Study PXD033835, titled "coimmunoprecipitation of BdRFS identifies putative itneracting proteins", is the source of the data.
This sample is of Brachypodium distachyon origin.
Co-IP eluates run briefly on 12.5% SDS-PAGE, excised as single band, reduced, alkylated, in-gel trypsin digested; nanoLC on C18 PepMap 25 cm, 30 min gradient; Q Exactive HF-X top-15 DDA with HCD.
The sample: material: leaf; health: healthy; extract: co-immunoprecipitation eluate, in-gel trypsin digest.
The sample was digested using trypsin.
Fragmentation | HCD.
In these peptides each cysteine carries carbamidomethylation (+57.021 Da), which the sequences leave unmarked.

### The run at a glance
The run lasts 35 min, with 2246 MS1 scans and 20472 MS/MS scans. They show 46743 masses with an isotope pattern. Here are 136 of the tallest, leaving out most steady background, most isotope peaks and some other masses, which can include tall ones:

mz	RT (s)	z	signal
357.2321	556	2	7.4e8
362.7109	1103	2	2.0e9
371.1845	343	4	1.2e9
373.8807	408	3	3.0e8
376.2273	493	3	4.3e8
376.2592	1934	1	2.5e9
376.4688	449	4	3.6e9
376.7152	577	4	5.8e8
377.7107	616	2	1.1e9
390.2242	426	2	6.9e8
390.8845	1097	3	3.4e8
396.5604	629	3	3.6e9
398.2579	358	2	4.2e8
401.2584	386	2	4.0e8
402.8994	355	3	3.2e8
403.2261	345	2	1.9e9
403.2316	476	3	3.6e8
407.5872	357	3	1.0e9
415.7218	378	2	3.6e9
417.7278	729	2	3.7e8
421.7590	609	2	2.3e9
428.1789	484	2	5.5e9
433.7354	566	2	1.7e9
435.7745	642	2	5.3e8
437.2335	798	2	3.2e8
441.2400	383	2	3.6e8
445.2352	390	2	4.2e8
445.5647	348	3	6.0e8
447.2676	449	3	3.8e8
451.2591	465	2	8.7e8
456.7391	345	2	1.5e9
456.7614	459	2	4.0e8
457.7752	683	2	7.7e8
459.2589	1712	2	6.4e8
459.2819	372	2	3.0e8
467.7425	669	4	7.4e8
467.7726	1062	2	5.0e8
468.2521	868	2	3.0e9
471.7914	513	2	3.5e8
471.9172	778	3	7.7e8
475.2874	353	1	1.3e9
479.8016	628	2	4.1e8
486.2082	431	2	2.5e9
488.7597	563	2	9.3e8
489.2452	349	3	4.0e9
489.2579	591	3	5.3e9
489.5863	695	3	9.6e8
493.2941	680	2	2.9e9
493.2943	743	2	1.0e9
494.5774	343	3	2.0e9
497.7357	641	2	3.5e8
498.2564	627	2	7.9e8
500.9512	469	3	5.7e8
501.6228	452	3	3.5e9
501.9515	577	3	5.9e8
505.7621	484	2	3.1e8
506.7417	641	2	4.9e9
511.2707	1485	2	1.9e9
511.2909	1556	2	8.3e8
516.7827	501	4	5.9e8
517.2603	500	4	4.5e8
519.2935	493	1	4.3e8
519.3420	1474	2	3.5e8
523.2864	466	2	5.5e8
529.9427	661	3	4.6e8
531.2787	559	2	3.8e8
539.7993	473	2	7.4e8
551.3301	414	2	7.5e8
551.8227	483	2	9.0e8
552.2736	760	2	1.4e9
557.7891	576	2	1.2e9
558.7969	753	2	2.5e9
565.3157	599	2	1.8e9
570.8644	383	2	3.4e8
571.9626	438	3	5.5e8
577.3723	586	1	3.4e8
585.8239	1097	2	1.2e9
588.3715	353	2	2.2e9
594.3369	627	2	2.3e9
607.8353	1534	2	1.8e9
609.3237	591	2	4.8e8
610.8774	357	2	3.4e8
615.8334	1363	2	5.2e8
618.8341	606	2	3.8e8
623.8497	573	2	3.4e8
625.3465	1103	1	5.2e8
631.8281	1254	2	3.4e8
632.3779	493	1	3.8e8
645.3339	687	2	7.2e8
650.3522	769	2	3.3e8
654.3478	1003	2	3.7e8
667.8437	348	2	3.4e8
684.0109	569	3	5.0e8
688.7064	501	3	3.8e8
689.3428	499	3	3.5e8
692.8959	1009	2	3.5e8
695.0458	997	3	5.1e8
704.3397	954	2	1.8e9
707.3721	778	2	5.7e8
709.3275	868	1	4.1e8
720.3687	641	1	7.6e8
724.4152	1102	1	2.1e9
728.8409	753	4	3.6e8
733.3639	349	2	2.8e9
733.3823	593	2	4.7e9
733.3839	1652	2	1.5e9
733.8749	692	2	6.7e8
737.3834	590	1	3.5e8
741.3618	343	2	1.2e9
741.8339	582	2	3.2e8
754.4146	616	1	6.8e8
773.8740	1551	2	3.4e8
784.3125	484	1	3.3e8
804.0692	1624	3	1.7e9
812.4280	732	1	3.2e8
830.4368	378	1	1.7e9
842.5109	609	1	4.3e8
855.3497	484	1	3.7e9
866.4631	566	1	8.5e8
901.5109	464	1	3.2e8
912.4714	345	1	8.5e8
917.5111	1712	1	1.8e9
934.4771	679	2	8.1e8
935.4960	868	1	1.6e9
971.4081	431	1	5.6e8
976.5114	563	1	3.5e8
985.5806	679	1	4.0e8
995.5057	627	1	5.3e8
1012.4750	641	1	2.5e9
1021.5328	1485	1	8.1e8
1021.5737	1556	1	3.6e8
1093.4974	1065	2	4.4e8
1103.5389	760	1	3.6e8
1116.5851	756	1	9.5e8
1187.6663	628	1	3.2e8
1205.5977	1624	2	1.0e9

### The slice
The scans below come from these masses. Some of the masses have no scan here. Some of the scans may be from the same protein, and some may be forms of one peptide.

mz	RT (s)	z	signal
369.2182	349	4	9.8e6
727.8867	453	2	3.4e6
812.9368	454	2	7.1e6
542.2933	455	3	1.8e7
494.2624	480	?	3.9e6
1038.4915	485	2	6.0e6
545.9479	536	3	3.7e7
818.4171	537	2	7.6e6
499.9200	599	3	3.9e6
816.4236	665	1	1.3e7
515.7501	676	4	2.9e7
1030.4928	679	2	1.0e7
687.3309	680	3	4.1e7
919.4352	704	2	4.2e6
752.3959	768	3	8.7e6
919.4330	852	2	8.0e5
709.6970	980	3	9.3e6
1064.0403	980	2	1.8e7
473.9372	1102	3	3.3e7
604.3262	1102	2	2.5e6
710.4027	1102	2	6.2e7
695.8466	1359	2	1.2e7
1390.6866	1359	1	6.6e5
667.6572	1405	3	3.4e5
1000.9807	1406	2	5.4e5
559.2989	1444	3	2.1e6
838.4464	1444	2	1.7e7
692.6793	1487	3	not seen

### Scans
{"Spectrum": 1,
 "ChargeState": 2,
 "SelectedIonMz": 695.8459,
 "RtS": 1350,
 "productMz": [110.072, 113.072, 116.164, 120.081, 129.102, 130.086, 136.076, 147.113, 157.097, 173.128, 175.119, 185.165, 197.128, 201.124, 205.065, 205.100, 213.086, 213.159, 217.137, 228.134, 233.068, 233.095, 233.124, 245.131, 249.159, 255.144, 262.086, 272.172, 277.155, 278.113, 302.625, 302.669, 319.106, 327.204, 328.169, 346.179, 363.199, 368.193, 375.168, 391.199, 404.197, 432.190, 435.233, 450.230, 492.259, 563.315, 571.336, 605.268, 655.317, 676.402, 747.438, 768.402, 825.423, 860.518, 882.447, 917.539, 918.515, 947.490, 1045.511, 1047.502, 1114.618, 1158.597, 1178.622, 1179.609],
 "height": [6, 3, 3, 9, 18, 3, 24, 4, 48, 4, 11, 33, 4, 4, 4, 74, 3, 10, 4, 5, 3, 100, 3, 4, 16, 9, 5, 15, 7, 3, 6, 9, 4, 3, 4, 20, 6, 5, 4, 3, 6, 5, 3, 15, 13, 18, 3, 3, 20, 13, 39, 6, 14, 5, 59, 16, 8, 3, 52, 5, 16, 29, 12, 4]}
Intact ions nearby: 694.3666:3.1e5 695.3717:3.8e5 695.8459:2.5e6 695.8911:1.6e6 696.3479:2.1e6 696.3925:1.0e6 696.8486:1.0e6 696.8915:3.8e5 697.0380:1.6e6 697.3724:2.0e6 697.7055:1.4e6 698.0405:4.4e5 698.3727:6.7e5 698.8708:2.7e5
Peak labels: 175.119 = y1, 272.172 = y2, 435.233 = y3, 492.259 = y4, 655.317 = y5, 768.402 = y6, 825.423 = y7, 882.447 = y8, 1045.511 = y9, 1158.597 = y10, 233.095 = b2, 346.179 = b3, 255.144 = y2-NH3, 328.169 = b3-H2O, 605.268 = b6-H2O, 205.100 = a2, 217.137 = int(ML-CO), 228.134 = int(GGI), 245.131 = int(ML), 249.159 = int(LY-CO), 277.155 = int(LY), 278.113 = int(YGG), 391.199 = int(LYGG), 136.076 = imm Y
Proposed sequence: TMLYGGIYGYPR (almost certain, 99%)
Source protein: Fructose-1,6-bisphosphatase, chloroplastic (LOC100840857, A0A2K2DTT5)
Probable co-eluting peptide: VLGGM(ox)GIAILSTSR (2+, m/z 695.89): 213.159 = b2, 327.204 = b4, 363.199 = y3, 450.230 = y4, 563.315 = y5, 676.402 = y6, 747.438 = y7, 860.518 = y8, 917.539 = y9, 1178.622 = y12

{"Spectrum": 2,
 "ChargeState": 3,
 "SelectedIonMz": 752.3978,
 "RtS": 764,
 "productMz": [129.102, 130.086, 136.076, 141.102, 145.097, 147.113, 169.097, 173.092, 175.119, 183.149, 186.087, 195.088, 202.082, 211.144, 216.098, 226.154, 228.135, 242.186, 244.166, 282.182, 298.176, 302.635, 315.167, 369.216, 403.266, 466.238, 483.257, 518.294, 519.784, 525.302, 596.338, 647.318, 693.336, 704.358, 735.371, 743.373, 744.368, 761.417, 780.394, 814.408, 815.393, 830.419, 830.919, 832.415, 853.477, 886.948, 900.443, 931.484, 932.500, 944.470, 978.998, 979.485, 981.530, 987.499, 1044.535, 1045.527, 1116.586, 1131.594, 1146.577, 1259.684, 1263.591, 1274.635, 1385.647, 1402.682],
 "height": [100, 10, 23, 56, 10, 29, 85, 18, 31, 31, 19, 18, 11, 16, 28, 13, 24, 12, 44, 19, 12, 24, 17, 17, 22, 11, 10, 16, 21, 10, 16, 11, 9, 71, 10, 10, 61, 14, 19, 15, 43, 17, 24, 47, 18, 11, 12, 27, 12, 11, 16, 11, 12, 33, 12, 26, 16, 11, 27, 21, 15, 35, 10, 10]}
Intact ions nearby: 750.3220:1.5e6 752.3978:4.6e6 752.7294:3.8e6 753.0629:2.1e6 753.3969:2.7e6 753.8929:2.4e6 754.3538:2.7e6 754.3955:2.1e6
Peak labels: 147.113 = y1, 403.266 = y3, 518.294 = y4, 704.358 = y6, 832.415 = y7, 931.484 = y8, 1045.527 = y9, 1146.577 = y10, 1274.635 = y12, 1402.682 = y13, 830.419 = y16 2+, 987.499 = y19 2+, 169.097 = b2, 282.182 = b3, 369.216 = b4, 483.257 = b5, 596.338 = b6, 853.477 = b9, 981.530 = b10, 129.102 = y1-H2O, 130.086 = y1-NH3, 315.167 = y5-H2O 2+, 814.408 = y7-H2O, 815.393 = y7-NH3, 693.336 = y13-NH3 2+, 141.102 = a2, 145.097 = int(AT-CO), 173.092 = int(AT), 183.149 = int(PI-CO), 186.087 = int(QG), 202.082 = int(SN), 211.144 = int(PI), 216.098 = int(TN), 228.135 = int(NL), 298.176 = int(PIS), 525.302 = int(PISNL), 830.919 = y16 2+ isotope
Proposed sequence: APISNLTGVQGATNVQGEDQKK (almost certain, 99%)
Source protein: Fructose-1,6-bisphosphatase, chloroplastic (LOC100840857, A0A2K2DTT5)

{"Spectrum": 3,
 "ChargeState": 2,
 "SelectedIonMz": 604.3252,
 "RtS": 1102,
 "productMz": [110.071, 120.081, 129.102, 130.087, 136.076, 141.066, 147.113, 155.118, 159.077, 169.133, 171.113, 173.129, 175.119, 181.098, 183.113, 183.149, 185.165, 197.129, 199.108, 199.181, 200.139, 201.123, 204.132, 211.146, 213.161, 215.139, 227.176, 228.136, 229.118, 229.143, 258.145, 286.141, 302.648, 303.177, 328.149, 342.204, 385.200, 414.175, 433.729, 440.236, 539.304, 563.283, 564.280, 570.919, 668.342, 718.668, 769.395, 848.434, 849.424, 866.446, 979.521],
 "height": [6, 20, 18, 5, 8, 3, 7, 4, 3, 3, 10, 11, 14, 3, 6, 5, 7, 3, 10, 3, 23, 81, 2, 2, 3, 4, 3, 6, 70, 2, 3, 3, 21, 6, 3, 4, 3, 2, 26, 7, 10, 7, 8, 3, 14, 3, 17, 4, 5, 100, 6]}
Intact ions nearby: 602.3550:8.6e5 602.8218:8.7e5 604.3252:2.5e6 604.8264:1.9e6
Peak labels: 175.119 = y1, 303.177 = y2, 440.236 = y3, 539.304 = y4, 668.342 = y5, 769.395 = y6, 385.200 = y6 2+, 866.446 = y7, 433.729 = y7 2+, 979.521 = y8, 229.118 = b2, 342.204 = b3, 848.434 = y7-H2O, 849.424 = y7-NH3, 201.123 = a2, 171.113 = int(PT-CO), 181.098 = int(PT-H2O), 199.108 = int(PT), 199.181 = int(II-CO), 227.176 = int(II), 328.149 = int(PTE), 564.280 = int(PTEVH), 110.071 = imm H
Proposed sequence: DIIPTEVHQR (almost certain, 99%)
Source protein: Fructose-1,6-bisphosphatase, chloroplastic (LOC100840857, A0A2K2DTT5)

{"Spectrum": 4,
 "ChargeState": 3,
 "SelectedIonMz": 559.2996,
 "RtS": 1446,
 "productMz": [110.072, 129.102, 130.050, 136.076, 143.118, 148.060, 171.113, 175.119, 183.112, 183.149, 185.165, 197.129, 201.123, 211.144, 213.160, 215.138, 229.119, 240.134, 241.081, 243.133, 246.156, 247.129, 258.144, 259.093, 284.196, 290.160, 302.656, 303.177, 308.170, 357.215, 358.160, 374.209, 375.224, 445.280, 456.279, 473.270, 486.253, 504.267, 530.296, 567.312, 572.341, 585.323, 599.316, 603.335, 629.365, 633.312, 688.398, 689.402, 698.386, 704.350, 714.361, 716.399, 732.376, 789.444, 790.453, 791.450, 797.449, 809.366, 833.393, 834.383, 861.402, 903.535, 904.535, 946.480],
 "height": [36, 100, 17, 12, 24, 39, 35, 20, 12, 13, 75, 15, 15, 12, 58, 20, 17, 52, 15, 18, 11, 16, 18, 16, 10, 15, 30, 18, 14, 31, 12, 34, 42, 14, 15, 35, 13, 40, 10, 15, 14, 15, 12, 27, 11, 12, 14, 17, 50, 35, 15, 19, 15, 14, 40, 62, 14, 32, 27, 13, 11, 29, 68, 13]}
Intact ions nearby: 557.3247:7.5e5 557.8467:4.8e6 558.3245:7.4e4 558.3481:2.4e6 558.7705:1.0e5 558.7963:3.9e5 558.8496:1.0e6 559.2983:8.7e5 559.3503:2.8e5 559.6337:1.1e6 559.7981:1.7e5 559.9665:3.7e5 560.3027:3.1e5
Peak labels: 148.060 = y1, 247.129 = y2, 375.224 = y3, 504.267 = y4, 603.335 = y5, 732.376 = y6, 197.129 = b2, 473.270 = b4, 572.341 = b5, 629.365 = b6, 716.399 = b7, 130.050 = y1-H2O, 229.119 = y2-H2O, 357.215 = y3-H2O, 486.253 = y4-H2O, 585.323 = y5-H2O, 714.361 = y6-H2O, 698.386 = b7-H2O, 797.449 = b8-H2O, 445.280 = a4, 688.398 = a7, 358.160 = int(VEE), 374.209 = int(PLY), 456.279 = int(VEKV), 530.296 = int(PLYVG), 136.076 = imm Y
Proposed sequence: VPLYVGSVEEVEKVE (almost certain, 99%)
Source protein: Fructose-1,6-bisphosphatase, chloroplastic (LOC100840857, A0A2K2DTT5)

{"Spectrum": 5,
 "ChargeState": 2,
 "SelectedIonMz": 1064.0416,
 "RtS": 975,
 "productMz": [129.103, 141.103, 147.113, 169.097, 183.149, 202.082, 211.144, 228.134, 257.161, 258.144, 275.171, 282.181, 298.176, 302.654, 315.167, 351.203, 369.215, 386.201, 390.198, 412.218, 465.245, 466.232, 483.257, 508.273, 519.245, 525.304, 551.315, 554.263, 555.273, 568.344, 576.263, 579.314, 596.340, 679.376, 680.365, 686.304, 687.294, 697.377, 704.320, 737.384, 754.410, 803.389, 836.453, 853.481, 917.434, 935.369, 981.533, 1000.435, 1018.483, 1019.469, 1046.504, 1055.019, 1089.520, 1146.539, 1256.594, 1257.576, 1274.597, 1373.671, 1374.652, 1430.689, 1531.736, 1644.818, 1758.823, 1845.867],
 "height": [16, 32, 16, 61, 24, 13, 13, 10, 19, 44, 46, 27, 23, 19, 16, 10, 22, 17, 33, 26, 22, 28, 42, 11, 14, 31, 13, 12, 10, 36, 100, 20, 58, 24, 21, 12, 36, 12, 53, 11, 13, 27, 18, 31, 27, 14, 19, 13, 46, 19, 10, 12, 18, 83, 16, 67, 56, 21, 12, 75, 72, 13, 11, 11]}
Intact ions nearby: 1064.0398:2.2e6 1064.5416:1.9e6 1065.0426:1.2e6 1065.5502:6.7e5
Relative to scan 2, the neutral mass is about 128.10 Da lighter. Recurring here: that scan's b2, b3, b4, b5, b6, b9, b10 and y1. Moved by the same mass: that scan's y3 to 275.171 (y2 here), y4 to 390.198 (y3 here), y6 to 576.263 (y5 here), y7 to 704.320 (y6 here), y8 to 803.389 (y7 here).
Peak labels: 147.113 = y1, 275.171 = y2, 390.198 = y3, 519.245 = y4, 576.263 = y5, 704.320 = y6, 803.389 = y7, 917.434 = y8, 1018.483 = y9, 1089.520 = y10, 1146.539 = y11, 1274.597 = y12, 1373.671 = y13, 1430.689 = y14, 1531.736 = y15, 1644.818 = y16, 169.097 = b2, 282.181 = b3, 369.215 = b4, 483.257 = b5, 596.340 = b6, 754.410 = b8, 853.481 = b9, 981.533 = b10, 129.103 = y1-H2O, 257.161 = y2-H2O, 258.144 = y2-NH3, 686.304 = y6-H2O, 687.294 = y6-NH3, 1256.594 = y12-H2O, 1257.576 = y12-NH3, 351.203 = b4-H2O, 465.245 = b5-H2O, 466.232 = b5-NH3, 579.314 = b6-NH3, 679.376 = b7-H2O, 680.365 = b7-NH3, 737.384 = b8-NH3, 836.453 = b9-NH3, 141.103 = a2, 568.344 = a6, 183.149 = int(PI-CO), 202.082 = int(SN), 211.144 = int(PI), 228.134 = int(NL), 298.176 = int(PIS), 315.167 = int(ISN), 386.201 = int(NLTG), 412.218 = int(PISN), 525.304 = int(PISNL)
Proposed sequence: APISNLTGVQGATNVQGEDQK (almost certain, 99%)
Source protein: Fructose-1,6-bisphosphatase, chloroplastic (LOC100840857, A0A2K2DTT5)

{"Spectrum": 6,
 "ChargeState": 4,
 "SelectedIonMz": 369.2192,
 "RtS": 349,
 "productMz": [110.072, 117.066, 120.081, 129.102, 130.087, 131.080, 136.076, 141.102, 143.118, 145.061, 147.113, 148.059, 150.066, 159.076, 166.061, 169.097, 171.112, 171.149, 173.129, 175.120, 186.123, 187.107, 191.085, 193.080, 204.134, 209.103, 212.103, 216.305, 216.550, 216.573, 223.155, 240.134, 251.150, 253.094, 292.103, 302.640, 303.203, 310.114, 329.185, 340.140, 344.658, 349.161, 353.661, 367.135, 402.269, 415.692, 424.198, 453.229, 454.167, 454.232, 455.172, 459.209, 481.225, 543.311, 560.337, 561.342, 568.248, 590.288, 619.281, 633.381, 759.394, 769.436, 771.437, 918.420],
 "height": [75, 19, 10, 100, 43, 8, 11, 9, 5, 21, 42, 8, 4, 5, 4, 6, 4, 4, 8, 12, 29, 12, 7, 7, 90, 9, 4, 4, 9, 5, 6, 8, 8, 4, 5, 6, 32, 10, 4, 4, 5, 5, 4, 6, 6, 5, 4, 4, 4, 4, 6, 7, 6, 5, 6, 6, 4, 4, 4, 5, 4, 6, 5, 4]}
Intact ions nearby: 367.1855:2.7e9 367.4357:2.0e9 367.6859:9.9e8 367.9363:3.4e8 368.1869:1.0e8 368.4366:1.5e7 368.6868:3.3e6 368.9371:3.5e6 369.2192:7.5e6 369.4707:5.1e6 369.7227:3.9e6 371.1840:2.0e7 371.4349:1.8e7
Peak labels: none made
Proposed sequence: unknown

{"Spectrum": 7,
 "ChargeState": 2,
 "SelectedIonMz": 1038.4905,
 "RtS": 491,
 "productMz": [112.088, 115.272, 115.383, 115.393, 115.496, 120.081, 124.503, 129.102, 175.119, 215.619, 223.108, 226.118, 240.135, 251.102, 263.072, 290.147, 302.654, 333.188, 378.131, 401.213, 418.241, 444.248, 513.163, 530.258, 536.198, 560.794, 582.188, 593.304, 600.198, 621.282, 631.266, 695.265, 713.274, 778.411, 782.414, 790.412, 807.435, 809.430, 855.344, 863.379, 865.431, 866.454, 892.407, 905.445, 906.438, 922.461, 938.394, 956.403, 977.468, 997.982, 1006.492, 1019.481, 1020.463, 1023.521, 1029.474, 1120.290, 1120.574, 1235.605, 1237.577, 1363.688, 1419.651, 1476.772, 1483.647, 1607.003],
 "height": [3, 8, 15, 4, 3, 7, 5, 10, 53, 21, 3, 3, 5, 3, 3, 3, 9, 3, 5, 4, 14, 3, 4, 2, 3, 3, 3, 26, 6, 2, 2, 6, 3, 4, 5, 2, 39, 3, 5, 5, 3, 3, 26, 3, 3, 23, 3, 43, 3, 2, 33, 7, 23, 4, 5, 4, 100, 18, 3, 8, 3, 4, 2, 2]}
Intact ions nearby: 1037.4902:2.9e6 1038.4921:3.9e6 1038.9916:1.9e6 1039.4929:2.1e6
Peak labels: 175.119 = y1, 333.188 = y3, 593.304 = y5, 778.411 = y7, 1023.521 = y10, 1120.574 = y11, 560.794 = y11 2+, 1235.605 = y12, 1363.688 = y13, 1476.772 = y14, 782.414 = y15 2+, 251.102 = b2, 513.163 = b4, 600.198 = b5, 713.274 = b6, 956.403 = b8, 1483.647 = b14, 1006.492 = y10-NH3, 536.198 = b5-CH4SO, 582.188 = b5-H2O, 695.265 = b6-H2O, 892.407 = b8-CH4SO, 938.394 = b8-H2O, 863.379 = b16-H2O 2+, 223.108 = a2, 1029.474 = prec-H2O 2+, 444.248 = int(DSLK), 112.088 = imm R-NH3
Proposed sequence: SYM(ox)DSLKDPGTSGKPYSAR (almost certain, 98%)
Source protein: Fructose-1,6-bisphosphatase, chloroplastic (LOC100840857, A0A2K2DTT5)

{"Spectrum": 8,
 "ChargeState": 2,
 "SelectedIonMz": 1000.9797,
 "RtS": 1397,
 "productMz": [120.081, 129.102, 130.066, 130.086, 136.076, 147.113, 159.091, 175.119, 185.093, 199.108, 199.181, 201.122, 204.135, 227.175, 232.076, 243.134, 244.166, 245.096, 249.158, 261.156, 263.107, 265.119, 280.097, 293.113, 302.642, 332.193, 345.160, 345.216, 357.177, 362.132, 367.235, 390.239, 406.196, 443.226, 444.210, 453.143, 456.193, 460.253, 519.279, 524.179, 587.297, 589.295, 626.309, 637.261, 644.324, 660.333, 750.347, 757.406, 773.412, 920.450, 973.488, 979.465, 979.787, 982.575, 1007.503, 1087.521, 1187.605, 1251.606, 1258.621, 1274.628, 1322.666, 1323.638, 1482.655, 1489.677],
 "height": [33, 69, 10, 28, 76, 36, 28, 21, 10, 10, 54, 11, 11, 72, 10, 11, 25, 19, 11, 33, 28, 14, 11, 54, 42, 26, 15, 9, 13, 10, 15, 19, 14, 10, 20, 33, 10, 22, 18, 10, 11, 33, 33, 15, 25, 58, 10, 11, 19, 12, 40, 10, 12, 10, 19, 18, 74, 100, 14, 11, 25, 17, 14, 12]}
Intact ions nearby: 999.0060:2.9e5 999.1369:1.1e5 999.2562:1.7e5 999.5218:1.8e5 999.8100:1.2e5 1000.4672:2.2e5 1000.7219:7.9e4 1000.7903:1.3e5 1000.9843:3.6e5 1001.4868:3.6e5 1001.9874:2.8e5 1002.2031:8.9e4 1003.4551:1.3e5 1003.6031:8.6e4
Peak labels: 147.113 = y1, 204.135 = y2, 261.156 = y3, 332.193 = y4, 460.253 = y5, 589.295 = y6, 660.333 = y7, 773.412 = y8, 1007.503 = y10, 1251.606 = y12, 626.309 = y12 2+, 1482.655 = y14, 227.175 = b2, 390.239 = b3, 519.279 = b4, 750.347 = b6, 129.102 = y1-H2O, 130.086 = y1-NH3, 443.226 = y5-NH3, 1187.605 = y12-CH4SO, 199.181 = a2, 232.076 = int(CA), 245.096 = int(PM(ox)), 265.119 = int(YE-CO), 293.113 = int(YE), 406.196 = int(LYE), 453.143 = int(YEC), 524.179 = int(YECA), 120.081 = imm F, 136.076 = imm Y
Proposed sequence: LLYECAPM(ox)SFIAEQAGGK (almost certain, 99%)
Source protein: Fructose-1,6-bisphosphatase, chloroplastic (LOC100840857, A0A2K2DTT5)

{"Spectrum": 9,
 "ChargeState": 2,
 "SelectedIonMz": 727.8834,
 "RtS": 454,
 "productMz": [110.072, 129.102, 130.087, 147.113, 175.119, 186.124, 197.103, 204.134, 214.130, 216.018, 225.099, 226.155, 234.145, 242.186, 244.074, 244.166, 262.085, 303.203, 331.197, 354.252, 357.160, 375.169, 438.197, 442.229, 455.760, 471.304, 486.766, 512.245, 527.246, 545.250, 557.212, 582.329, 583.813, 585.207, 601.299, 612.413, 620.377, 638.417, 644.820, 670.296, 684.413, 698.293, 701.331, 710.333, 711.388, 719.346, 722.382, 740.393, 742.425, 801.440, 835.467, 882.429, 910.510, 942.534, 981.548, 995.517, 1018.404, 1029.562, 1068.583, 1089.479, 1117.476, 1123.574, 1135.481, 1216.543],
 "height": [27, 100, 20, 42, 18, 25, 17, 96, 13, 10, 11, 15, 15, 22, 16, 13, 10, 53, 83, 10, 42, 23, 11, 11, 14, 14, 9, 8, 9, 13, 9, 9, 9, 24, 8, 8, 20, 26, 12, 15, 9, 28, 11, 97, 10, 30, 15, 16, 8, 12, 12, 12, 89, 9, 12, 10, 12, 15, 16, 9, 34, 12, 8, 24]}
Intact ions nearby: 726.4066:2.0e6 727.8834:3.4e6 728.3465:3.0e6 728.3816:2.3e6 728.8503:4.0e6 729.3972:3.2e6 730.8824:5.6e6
Peak labels: 175.119 = y1, 471.304 = y4, 742.425 = y7, 910.510 = y9, 455.760 = y9 2+, 981.548 = y10, 1068.583 = y11, 527.246 = b6-H2O
Proposed sequence: VDTASAPAAAEPAKR (highly likely, 90%)
Source protein: Fructose-1,6-bisphosphatase, chloroplastic (LOC100840857, A0A2K2DTT5)

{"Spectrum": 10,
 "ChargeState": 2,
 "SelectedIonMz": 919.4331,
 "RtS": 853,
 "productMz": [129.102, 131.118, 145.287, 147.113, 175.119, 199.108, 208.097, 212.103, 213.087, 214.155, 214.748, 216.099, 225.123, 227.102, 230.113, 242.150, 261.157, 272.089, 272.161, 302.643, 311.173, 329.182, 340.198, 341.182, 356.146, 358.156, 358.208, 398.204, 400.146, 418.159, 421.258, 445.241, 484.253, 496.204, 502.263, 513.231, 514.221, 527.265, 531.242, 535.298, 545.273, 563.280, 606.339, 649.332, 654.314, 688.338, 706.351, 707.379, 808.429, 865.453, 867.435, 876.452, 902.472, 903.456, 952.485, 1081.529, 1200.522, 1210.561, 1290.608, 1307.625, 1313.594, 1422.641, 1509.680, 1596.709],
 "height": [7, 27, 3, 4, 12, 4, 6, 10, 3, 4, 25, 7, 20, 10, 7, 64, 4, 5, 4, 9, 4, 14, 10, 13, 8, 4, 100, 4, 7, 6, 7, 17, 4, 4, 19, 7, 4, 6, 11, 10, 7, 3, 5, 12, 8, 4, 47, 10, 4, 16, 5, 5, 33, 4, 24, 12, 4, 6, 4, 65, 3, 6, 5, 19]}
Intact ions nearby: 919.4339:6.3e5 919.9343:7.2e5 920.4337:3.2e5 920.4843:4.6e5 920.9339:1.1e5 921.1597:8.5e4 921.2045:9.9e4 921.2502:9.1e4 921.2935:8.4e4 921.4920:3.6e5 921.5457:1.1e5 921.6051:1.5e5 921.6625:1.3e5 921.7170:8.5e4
Peak labels: 175.119 = y1, 421.258 = y3, 535.298 = y4, 606.339 = y5, 707.379 = y6, 808.429 = y7, 865.453 = y8, 952.485 = y9, 1081.529 = y10, 1210.561 = y11, 1307.625 = y12, 654.314 = y12 2+, 1422.641 = y13, 1509.680 = y14, 1596.709 = y15, 242.150 = b2, 329.182 = b3, 531.242 = b5, 1290.608 = y12-NH3, 225.123 = b2-NH3, 311.173 = b3-H2O, 398.204 = b4-H2O, 513.231 = b5-H2O, 514.221 = b5-NH3, 214.155 = a2, 199.108 = int(PE-CO), 213.087 = int(DP), 216.099 = int(QS), 227.102 = int(PE), 356.146 = int(PEE), 418.159 = int(QSSD)
Proposed sequence: LQSSDPEESGTTANFVR (almost certain, 99%)
Source protein: Clu domain-containing protein (LOC100825002, I1IDE0)

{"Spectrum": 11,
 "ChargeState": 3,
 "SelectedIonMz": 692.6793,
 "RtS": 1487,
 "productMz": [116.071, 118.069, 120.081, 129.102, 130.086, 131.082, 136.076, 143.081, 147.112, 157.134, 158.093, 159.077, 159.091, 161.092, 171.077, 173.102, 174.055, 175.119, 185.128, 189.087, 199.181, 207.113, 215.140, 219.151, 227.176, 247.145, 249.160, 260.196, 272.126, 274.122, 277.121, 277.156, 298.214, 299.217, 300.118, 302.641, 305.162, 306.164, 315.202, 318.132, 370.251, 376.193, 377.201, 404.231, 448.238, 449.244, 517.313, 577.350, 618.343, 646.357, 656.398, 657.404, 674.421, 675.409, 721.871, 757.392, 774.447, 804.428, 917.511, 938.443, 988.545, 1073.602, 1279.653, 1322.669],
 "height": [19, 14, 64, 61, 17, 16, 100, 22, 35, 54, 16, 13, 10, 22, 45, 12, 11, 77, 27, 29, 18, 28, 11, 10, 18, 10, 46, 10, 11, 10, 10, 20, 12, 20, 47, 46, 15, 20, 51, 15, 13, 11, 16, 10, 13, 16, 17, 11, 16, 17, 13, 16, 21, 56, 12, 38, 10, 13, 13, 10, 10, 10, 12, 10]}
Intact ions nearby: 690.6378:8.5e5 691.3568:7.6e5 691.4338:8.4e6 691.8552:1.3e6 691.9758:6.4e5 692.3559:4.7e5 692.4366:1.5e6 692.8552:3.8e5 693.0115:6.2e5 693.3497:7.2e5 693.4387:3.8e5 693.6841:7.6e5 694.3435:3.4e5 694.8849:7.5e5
Peak labels: 147.112 = y1, 260.196 = y2, 618.343 = y5, 804.428 = y6, 917.511 = y7, 988.545 = y8, 1322.669 = y11, 277.156 = b2, 129.102 = y1-H2O, 130.086 = y1-NH3, 249.160 = a2, 120.081 = imm F, 136.076 = imm Y, 159.091 = imm W
Proposed sequence: IYSFNEGNYALWDDKLK (almost certain, 99%)
Source protein: Fructose-1,6-bisphosphatase, chloroplastic (LOC100840857, A0A2K2DTT5)

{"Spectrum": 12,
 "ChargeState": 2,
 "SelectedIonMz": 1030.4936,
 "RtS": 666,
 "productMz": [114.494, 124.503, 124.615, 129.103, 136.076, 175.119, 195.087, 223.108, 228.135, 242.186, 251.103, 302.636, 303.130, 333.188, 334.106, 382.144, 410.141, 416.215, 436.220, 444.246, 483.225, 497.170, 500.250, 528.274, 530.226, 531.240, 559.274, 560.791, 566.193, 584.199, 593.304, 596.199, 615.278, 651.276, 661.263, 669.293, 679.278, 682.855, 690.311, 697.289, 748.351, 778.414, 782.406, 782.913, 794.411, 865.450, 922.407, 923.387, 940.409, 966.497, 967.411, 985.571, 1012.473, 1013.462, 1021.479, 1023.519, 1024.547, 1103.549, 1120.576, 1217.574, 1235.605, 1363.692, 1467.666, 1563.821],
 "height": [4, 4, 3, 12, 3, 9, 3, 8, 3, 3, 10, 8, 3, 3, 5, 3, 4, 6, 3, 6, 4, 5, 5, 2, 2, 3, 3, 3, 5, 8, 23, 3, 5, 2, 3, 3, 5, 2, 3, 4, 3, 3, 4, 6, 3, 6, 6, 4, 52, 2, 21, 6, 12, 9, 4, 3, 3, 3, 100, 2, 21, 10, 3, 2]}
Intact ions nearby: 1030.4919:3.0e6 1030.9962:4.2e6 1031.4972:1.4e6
Relative to scan 7, this peptide measures about 15.99 Da lighter. The peaks in common include that scan's y5, y7, y10, y11, y11 2+, y12, y13 and y15 2+. Moved by the same mass: that scan's b4 to 497.170, b5 to 584.199, b6 to 697.289, b8 to 940.409, b14 to 1467.666.
Peak labels: 175.119 = y1, 333.188 = y3, 593.304 = y5, 778.414 = y7, 865.450 = y8, 966.497 = y9, 1023.519 = y10, 1120.576 = y11, 560.791 = y11 2+, 1235.605 = y12, 1363.692 = y13, 1563.821 = y15, 782.406 = y15 2+, 251.103 = b2, 382.144 = b3, 497.170 = b4, 584.199 = b5, 697.289 = b6, 940.409 = b8, 1467.666 = b14, 1103.549 = y11-NH3, 1217.574 = y12-H2O, 566.193 = b5-H2O, 679.278 = b6-H2O, 922.407 = b8-H2O, 923.387 = b8-NH3, 223.108 = a2, 669.293 = a6, 1021.479 = prec-H2O 2+, 242.186 = int(LK), 303.130 = int(GTSG), 334.106 = int(MDS), 410.141 = int(YMD), 444.246 = int(DSLK), 528.274 = int(PGTSGK), 136.076 = imm Y, 782.913 = y15 2+ isotope
Proposed sequence: SYMDSLKDPGTSGKPYSAR (almost certain, 99%)
Source protein: Fructose-1,6-bisphosphatase, chloroplastic (LOC100840857, A0A2K2DTT5)

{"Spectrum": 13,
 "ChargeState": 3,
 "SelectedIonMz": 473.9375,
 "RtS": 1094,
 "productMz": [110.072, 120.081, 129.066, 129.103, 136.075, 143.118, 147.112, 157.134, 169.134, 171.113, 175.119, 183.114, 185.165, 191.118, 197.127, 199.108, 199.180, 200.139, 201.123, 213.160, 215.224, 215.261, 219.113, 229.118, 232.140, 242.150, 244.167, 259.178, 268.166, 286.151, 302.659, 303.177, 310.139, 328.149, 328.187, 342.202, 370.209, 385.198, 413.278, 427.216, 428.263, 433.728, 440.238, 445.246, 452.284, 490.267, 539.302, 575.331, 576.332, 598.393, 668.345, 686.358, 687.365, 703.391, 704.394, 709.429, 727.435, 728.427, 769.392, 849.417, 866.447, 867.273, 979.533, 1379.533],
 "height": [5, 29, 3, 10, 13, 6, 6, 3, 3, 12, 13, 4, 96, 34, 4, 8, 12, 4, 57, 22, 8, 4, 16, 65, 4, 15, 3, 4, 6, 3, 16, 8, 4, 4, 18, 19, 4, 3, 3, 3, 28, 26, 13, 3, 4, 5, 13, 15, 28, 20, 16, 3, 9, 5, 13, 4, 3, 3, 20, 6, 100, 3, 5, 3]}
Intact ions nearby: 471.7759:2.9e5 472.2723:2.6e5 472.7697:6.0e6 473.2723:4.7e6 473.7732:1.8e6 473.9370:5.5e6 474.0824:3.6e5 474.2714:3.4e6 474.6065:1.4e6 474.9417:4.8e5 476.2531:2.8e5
Against scan 3, the neutral mass is about 212.15 Da heavier. The two peak together, so the shorter may have broken off the longer in the ion source. Shared peaks include scan 3's y3, y4, y5, y6, y6 2+, y7, y7 2+ and y8.
Peak labels: 175.119 = y1, 303.177 = y2, 440.238 = y3, 539.302 = y4, 668.345 = y5, 769.392 = y6, 385.198 = y6 2+, 866.447 = y7, 433.728 = y7 2+, 979.533 = y8, 490.267 = y8 2+, 213.160 = b2, 328.187 = b3, 286.151 = y2-NH3, 849.417 = y7-NH3, 185.165 = a2, 171.113 = int(PT-CO), 199.108 = int(PT), 201.123 = int(LD-CO), 229.118 = int(LD), 310.139 = int(PTE-H2O), 328.149 = int(PTE), 342.202 = int(LDI), 427.216 = int(PTEV), 110.072 = imm H
Proposed sequence: VLDIIPTEVHQR (almost certain, 99%)
Source protein: Fructose-1,6-bisphosphatase, chloroplastic (LOC100840857, A0A2K2DTT5)

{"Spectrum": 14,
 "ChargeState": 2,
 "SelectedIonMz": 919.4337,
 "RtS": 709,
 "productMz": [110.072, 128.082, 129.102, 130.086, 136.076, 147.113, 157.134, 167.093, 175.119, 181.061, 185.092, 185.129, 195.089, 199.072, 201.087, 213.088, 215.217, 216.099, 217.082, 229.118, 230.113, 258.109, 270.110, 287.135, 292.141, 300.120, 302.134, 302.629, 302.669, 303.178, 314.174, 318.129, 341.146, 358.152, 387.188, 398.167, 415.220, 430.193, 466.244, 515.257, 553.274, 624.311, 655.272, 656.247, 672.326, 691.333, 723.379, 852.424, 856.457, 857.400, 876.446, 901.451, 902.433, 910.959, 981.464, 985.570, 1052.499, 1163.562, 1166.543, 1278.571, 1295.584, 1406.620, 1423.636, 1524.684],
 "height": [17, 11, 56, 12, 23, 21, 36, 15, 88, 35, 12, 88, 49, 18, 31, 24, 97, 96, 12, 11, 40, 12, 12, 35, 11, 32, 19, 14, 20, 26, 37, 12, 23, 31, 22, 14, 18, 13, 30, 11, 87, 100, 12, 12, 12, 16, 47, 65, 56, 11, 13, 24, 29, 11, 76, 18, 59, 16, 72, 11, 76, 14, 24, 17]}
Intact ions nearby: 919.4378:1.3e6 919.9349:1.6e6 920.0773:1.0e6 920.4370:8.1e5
Peak labels: 175.119 = y1, 303.178 = y2, 466.244 = y3, 553.274 = y4, 624.311 = y5, 723.379 = y6, 852.424 = y7, 981.464 = y8, 1052.499 = y9, 1166.543 = y10, 1295.584 = y11, 1423.636 = y12, 1524.684 = y13, 185.129 = b2, 314.174 = b3, 415.220 = b4, 672.326 = b6, 857.400 = b8, 1278.571 = y11-NH3, 1406.620 = y12-NH3, 157.134 = a2, 201.087 = int(AE), 229.118 = int(EV), 230.113 = int(TQ), 258.109 = int(QE), 302.134 = int(AET), 387.188 = int(EVAS), 430.193 = int(AETQ), 136.076 = imm Y
Proposed sequence: IAETQENAEEVASYQR (almost certain, 99%)
Source protein: 68 kDa protein HP68 (LOC100822584, I1IL98)

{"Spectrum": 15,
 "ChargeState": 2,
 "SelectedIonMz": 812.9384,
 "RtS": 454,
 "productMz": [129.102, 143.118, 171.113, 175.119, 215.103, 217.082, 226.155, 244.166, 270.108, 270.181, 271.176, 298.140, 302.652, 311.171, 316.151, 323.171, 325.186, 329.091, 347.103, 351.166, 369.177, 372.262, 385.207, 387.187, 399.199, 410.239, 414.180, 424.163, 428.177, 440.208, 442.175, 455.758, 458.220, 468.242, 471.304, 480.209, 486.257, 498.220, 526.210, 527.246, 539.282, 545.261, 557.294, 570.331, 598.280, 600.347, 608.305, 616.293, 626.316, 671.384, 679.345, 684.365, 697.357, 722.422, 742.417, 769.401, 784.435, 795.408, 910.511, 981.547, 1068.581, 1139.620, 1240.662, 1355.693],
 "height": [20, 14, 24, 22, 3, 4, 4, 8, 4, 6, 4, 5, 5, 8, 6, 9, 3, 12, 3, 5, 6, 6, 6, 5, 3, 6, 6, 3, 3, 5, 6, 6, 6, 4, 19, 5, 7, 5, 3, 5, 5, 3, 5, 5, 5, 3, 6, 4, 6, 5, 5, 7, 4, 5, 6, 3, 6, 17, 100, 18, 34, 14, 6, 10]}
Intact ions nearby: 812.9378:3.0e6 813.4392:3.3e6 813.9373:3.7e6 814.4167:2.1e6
Against scan 9, the neutral mass is about 170.11 Da heavier. The two peak together, so the shorter may have broken off the longer in the ion source. Shared peaks include that scan's y1, y4, y7, y9, y9 2+, y10 and y11.
Peak labels: 175.119 = y1, 471.304 = y4, 600.347 = y5, 671.384 = y6, 742.417 = y7, 910.511 = y9, 455.758 = y9 2+, 981.547 = y10, 1068.581 = y11, 1139.620 = y12, 1240.662 = y13, 1355.693 = y14, 171.113 = b2, 270.181 = b3, 385.207 = b4, 486.257 = b5, 557.294 = b6, 468.242 = b5-H2O, 539.282 = b6-H2O, 626.316 = b7-H2O, 697.357 = b8-H2O, 143.118 = a2, 215.103 = int(VD), 217.082 = int(DT), 298.140 = int(AEP), 311.171 = int(APAA), 316.151 = int(VDT), 369.177 = int(AAEP), 387.187 = int(VDTA)
Proposed sequence: AVVDTASAPAAAEPAKR (almost certain, 99%)
Source protein: Fructose-1,6-bisphosphatase, chloroplastic (LOC100840857, A0A2K2DTT5)

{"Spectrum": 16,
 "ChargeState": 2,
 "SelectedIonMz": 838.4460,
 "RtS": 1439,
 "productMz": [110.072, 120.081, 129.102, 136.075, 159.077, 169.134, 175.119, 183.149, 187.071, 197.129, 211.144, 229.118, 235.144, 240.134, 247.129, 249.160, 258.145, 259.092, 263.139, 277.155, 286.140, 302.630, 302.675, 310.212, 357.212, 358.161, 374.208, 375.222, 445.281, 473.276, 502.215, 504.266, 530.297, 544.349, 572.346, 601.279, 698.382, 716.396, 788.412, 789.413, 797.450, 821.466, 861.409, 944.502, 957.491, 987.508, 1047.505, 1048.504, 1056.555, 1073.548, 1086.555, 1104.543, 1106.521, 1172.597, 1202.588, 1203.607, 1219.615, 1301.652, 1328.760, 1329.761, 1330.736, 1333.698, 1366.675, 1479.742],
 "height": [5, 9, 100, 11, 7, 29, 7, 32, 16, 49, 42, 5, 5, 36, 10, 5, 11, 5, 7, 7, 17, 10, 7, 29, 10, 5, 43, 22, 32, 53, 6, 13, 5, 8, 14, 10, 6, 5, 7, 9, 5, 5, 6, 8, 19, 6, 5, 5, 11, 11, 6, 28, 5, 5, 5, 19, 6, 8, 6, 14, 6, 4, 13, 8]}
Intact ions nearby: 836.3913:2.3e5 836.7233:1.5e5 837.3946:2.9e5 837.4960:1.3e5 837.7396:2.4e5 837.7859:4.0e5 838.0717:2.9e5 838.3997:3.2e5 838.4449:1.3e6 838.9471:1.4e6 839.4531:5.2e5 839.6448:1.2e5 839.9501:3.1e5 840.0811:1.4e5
The same neutral mass as scan 4, in a different charge state and at about the same time. Recurring here: that scan's b2, b4, b5, b7, y2, y3 and y4.
Peak labels: 247.129 = y2, 375.222 = y3, 504.266 = y4, 861.409 = y7, 1047.505 = y9, 1104.543 = y10, 1203.607 = y11, 1366.675 = y12, 1479.742 = y13, 197.129 = b2, 310.212 = b3, 473.276 = b4, 572.346 = b5, 716.396 = b7, 944.502 = b9, 1073.548 = b10, 1172.597 = b11, 1301.652 = b12, 229.118 = y2-H2O, 357.212 = y3-H2O, 698.382 = b7-H2O, 797.450 = b8-H2O, 169.134 = a2, 445.281 = a4, 544.349 = a5, 183.149 = int(PL-CO), 211.144 = int(PL), 235.144 = int(YV-CO), 240.134 = int(EK-H2O), 249.160 = int(LY-CO), 258.145 = int(EK), 259.092 = int(EE), 263.139 = int(YV), 277.155 = int(LY), 358.161 = int(VEE), 374.208 = int(PLY), 530.297 = int(PLYVG), 136.075 = imm Y, 1048.504 = y9 isotope
Proposed sequence: VPLYVGSVEEVEKVE (highly likely, 95%)
Source protein: Fructose-1,6-bisphosphatase, chloroplastic (LOC100840857, A0A2K2DTT5)

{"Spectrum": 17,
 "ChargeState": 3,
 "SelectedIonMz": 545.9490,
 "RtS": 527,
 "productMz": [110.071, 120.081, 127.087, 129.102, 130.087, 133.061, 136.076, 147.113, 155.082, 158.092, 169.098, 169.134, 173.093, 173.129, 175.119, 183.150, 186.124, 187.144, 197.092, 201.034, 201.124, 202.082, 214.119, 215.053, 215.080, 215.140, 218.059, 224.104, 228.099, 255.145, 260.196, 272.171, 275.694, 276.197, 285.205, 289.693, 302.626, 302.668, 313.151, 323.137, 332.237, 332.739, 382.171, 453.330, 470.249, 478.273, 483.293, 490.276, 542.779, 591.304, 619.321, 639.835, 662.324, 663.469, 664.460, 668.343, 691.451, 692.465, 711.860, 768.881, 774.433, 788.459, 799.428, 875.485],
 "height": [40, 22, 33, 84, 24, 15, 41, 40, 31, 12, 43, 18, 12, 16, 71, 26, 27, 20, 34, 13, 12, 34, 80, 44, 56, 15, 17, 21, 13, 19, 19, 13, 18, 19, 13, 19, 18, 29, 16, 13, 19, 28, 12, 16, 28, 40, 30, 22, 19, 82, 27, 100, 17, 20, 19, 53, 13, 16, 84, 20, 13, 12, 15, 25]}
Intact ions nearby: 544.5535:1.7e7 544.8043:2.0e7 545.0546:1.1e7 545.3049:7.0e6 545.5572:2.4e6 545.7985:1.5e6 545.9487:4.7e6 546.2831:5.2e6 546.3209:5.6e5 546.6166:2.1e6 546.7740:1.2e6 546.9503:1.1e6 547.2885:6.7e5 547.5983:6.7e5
Peak labels: 175.119 = y1, 272.171 = y2, 490.276 = y4, 619.321 = y5, 542.779 = y9 2+, 591.304 = y10 2+, 639.835 = y11 2+, 668.343 = y12 2+, 711.860 = y13 2+, 768.881 = y14 2+, 214.119 = b2, 158.092 = y1-NH3, 255.145 = y2-NH3, 197.092 = b2-NH3, 186.124 = a2, 120.081 = imm F
Proposed sequence: VNSGPPPPRDEFAPR (almost certain, 99%)
Source protein: RRM domain-containing protein (LOC100832013, I1GS11)

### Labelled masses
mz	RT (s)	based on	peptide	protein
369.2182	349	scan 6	not assigned	-
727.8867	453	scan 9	VDTASAPAAAEPAKR	Fructose-1,6-bisphosphatase, chloroplastic (A0A2K2DTT5)
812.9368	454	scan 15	AVVDTASAPAAAEPAKR	Fructose-1,6-bisphosphatase, chloroplastic (A0A2K2DTT5)
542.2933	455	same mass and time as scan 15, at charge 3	AVVDTASAPAAAEPAKR	Fructose-1,6-bisphosphatase, chloroplastic (A0A2K2DTT5)
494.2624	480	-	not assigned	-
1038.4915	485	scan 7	SYM(ox)DSLKDPGTSGKPYSAR	Fructose-1,6-bisphosphatase, chloroplastic (A0A2K2DTT5)
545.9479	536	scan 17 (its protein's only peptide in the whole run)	VNSGPPPPRDEFAPR	RRM domain-containing protein (I1GS11) (rests on one peptide)
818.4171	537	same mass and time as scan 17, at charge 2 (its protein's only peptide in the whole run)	VNSGPPPPRDEFAPR	RRM domain-containing protein (I1GS11) (rests on one peptide)
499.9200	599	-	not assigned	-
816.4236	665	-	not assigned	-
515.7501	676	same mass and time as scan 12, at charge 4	SYMDSLKDPGTSGKPYSAR	Fructose-1,6-bisphosphatase, chloroplastic (A0A2K2DTT5)
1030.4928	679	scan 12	SYMDSLKDPGTSGKPYSAR	Fructose-1,6-bisphosphatase, chloroplastic (A0A2K2DTT5)
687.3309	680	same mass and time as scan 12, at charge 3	SYMDSLKDPGTSGKPYSAR	Fructose-1,6-bisphosphatase, chloroplastic (A0A2K2DTT5)
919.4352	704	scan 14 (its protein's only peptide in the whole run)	IAETQENAEEVASYQR	68 kDa protein HP68 (I1IL98) (rests on one peptide)
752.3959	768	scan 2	APISNLTGVQGATNVQGEDQKK	Fructose-1,6-bisphosphatase, chloroplastic (A0A2K2DTT5)
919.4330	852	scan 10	LQSSDPEESGTTANFVR	Clu domain-containing protein (I1IDE0)
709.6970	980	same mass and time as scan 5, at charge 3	APISNLTGVQGATNVQGEDQK	Fructose-1,6-bisphosphatase, chloroplastic (A0A2K2DTT5)
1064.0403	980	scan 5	APISNLTGVQGATNVQGEDQK	Fructose-1,6-bisphosphatase, chloroplastic (A0A2K2DTT5)
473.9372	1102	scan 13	VLDIIPTEVHQR	Fructose-1,6-bisphosphatase, chloroplastic (A0A2K2DTT5)
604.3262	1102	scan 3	DIIPTEVHQR	Fructose-1,6-bisphosphatase, chloroplastic (A0A2K2DTT5)
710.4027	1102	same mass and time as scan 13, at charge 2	VLDIIPTEVHQR	Fructose-1,6-bisphosphatase, chloroplastic (A0A2K2DTT5)
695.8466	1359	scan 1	TMLYGGIYGYPR	Fructose-1,6-bisphosphatase, chloroplastic (A0A2K2DTT5)
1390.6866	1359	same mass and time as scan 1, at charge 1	TMLYGGIYGYPR	Fructose-1,6-bisphosphatase, chloroplastic (A0A2K2DTT5)
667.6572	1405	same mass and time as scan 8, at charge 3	LLYECAPM(ox)SFIAEQAGGK	Fructose-1,6-bisphosphatase, chloroplastic (A0A2K2DTT5)
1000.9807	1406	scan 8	LLYECAPM(ox)SFIAEQAGGK	Fructose-1,6-bisphosphatase, chloroplastic (A0A2K2DTT5)
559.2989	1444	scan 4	VPLYVGSVEEVEKVE	Fructose-1,6-bisphosphatase, chloroplastic (A0A2K2DTT5)
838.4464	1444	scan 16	VPLYVGSVEEVEKVE	Fructose-1,6-bisphosphatase, chloroplastic (A0A2K2DTT5)
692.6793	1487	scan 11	IYSFNEGNYALWDDKLK	Fructose-1,6-bisphosphatase, chloroplastic (A0A2K2DTT5)

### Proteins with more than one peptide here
- Scans 1, 2, 3, 4, 5, 7, 8, 9, 11, 12, 13, 15 and 16: 11 peptides of Fructose-1,6-bisphosphatase, chloroplastic (LOC100840857, A0A2K2DTT5). These scans cover residues 110-126, 174-195, 345-380, 392-403, 414-431 and 439-465 of its 469 residues.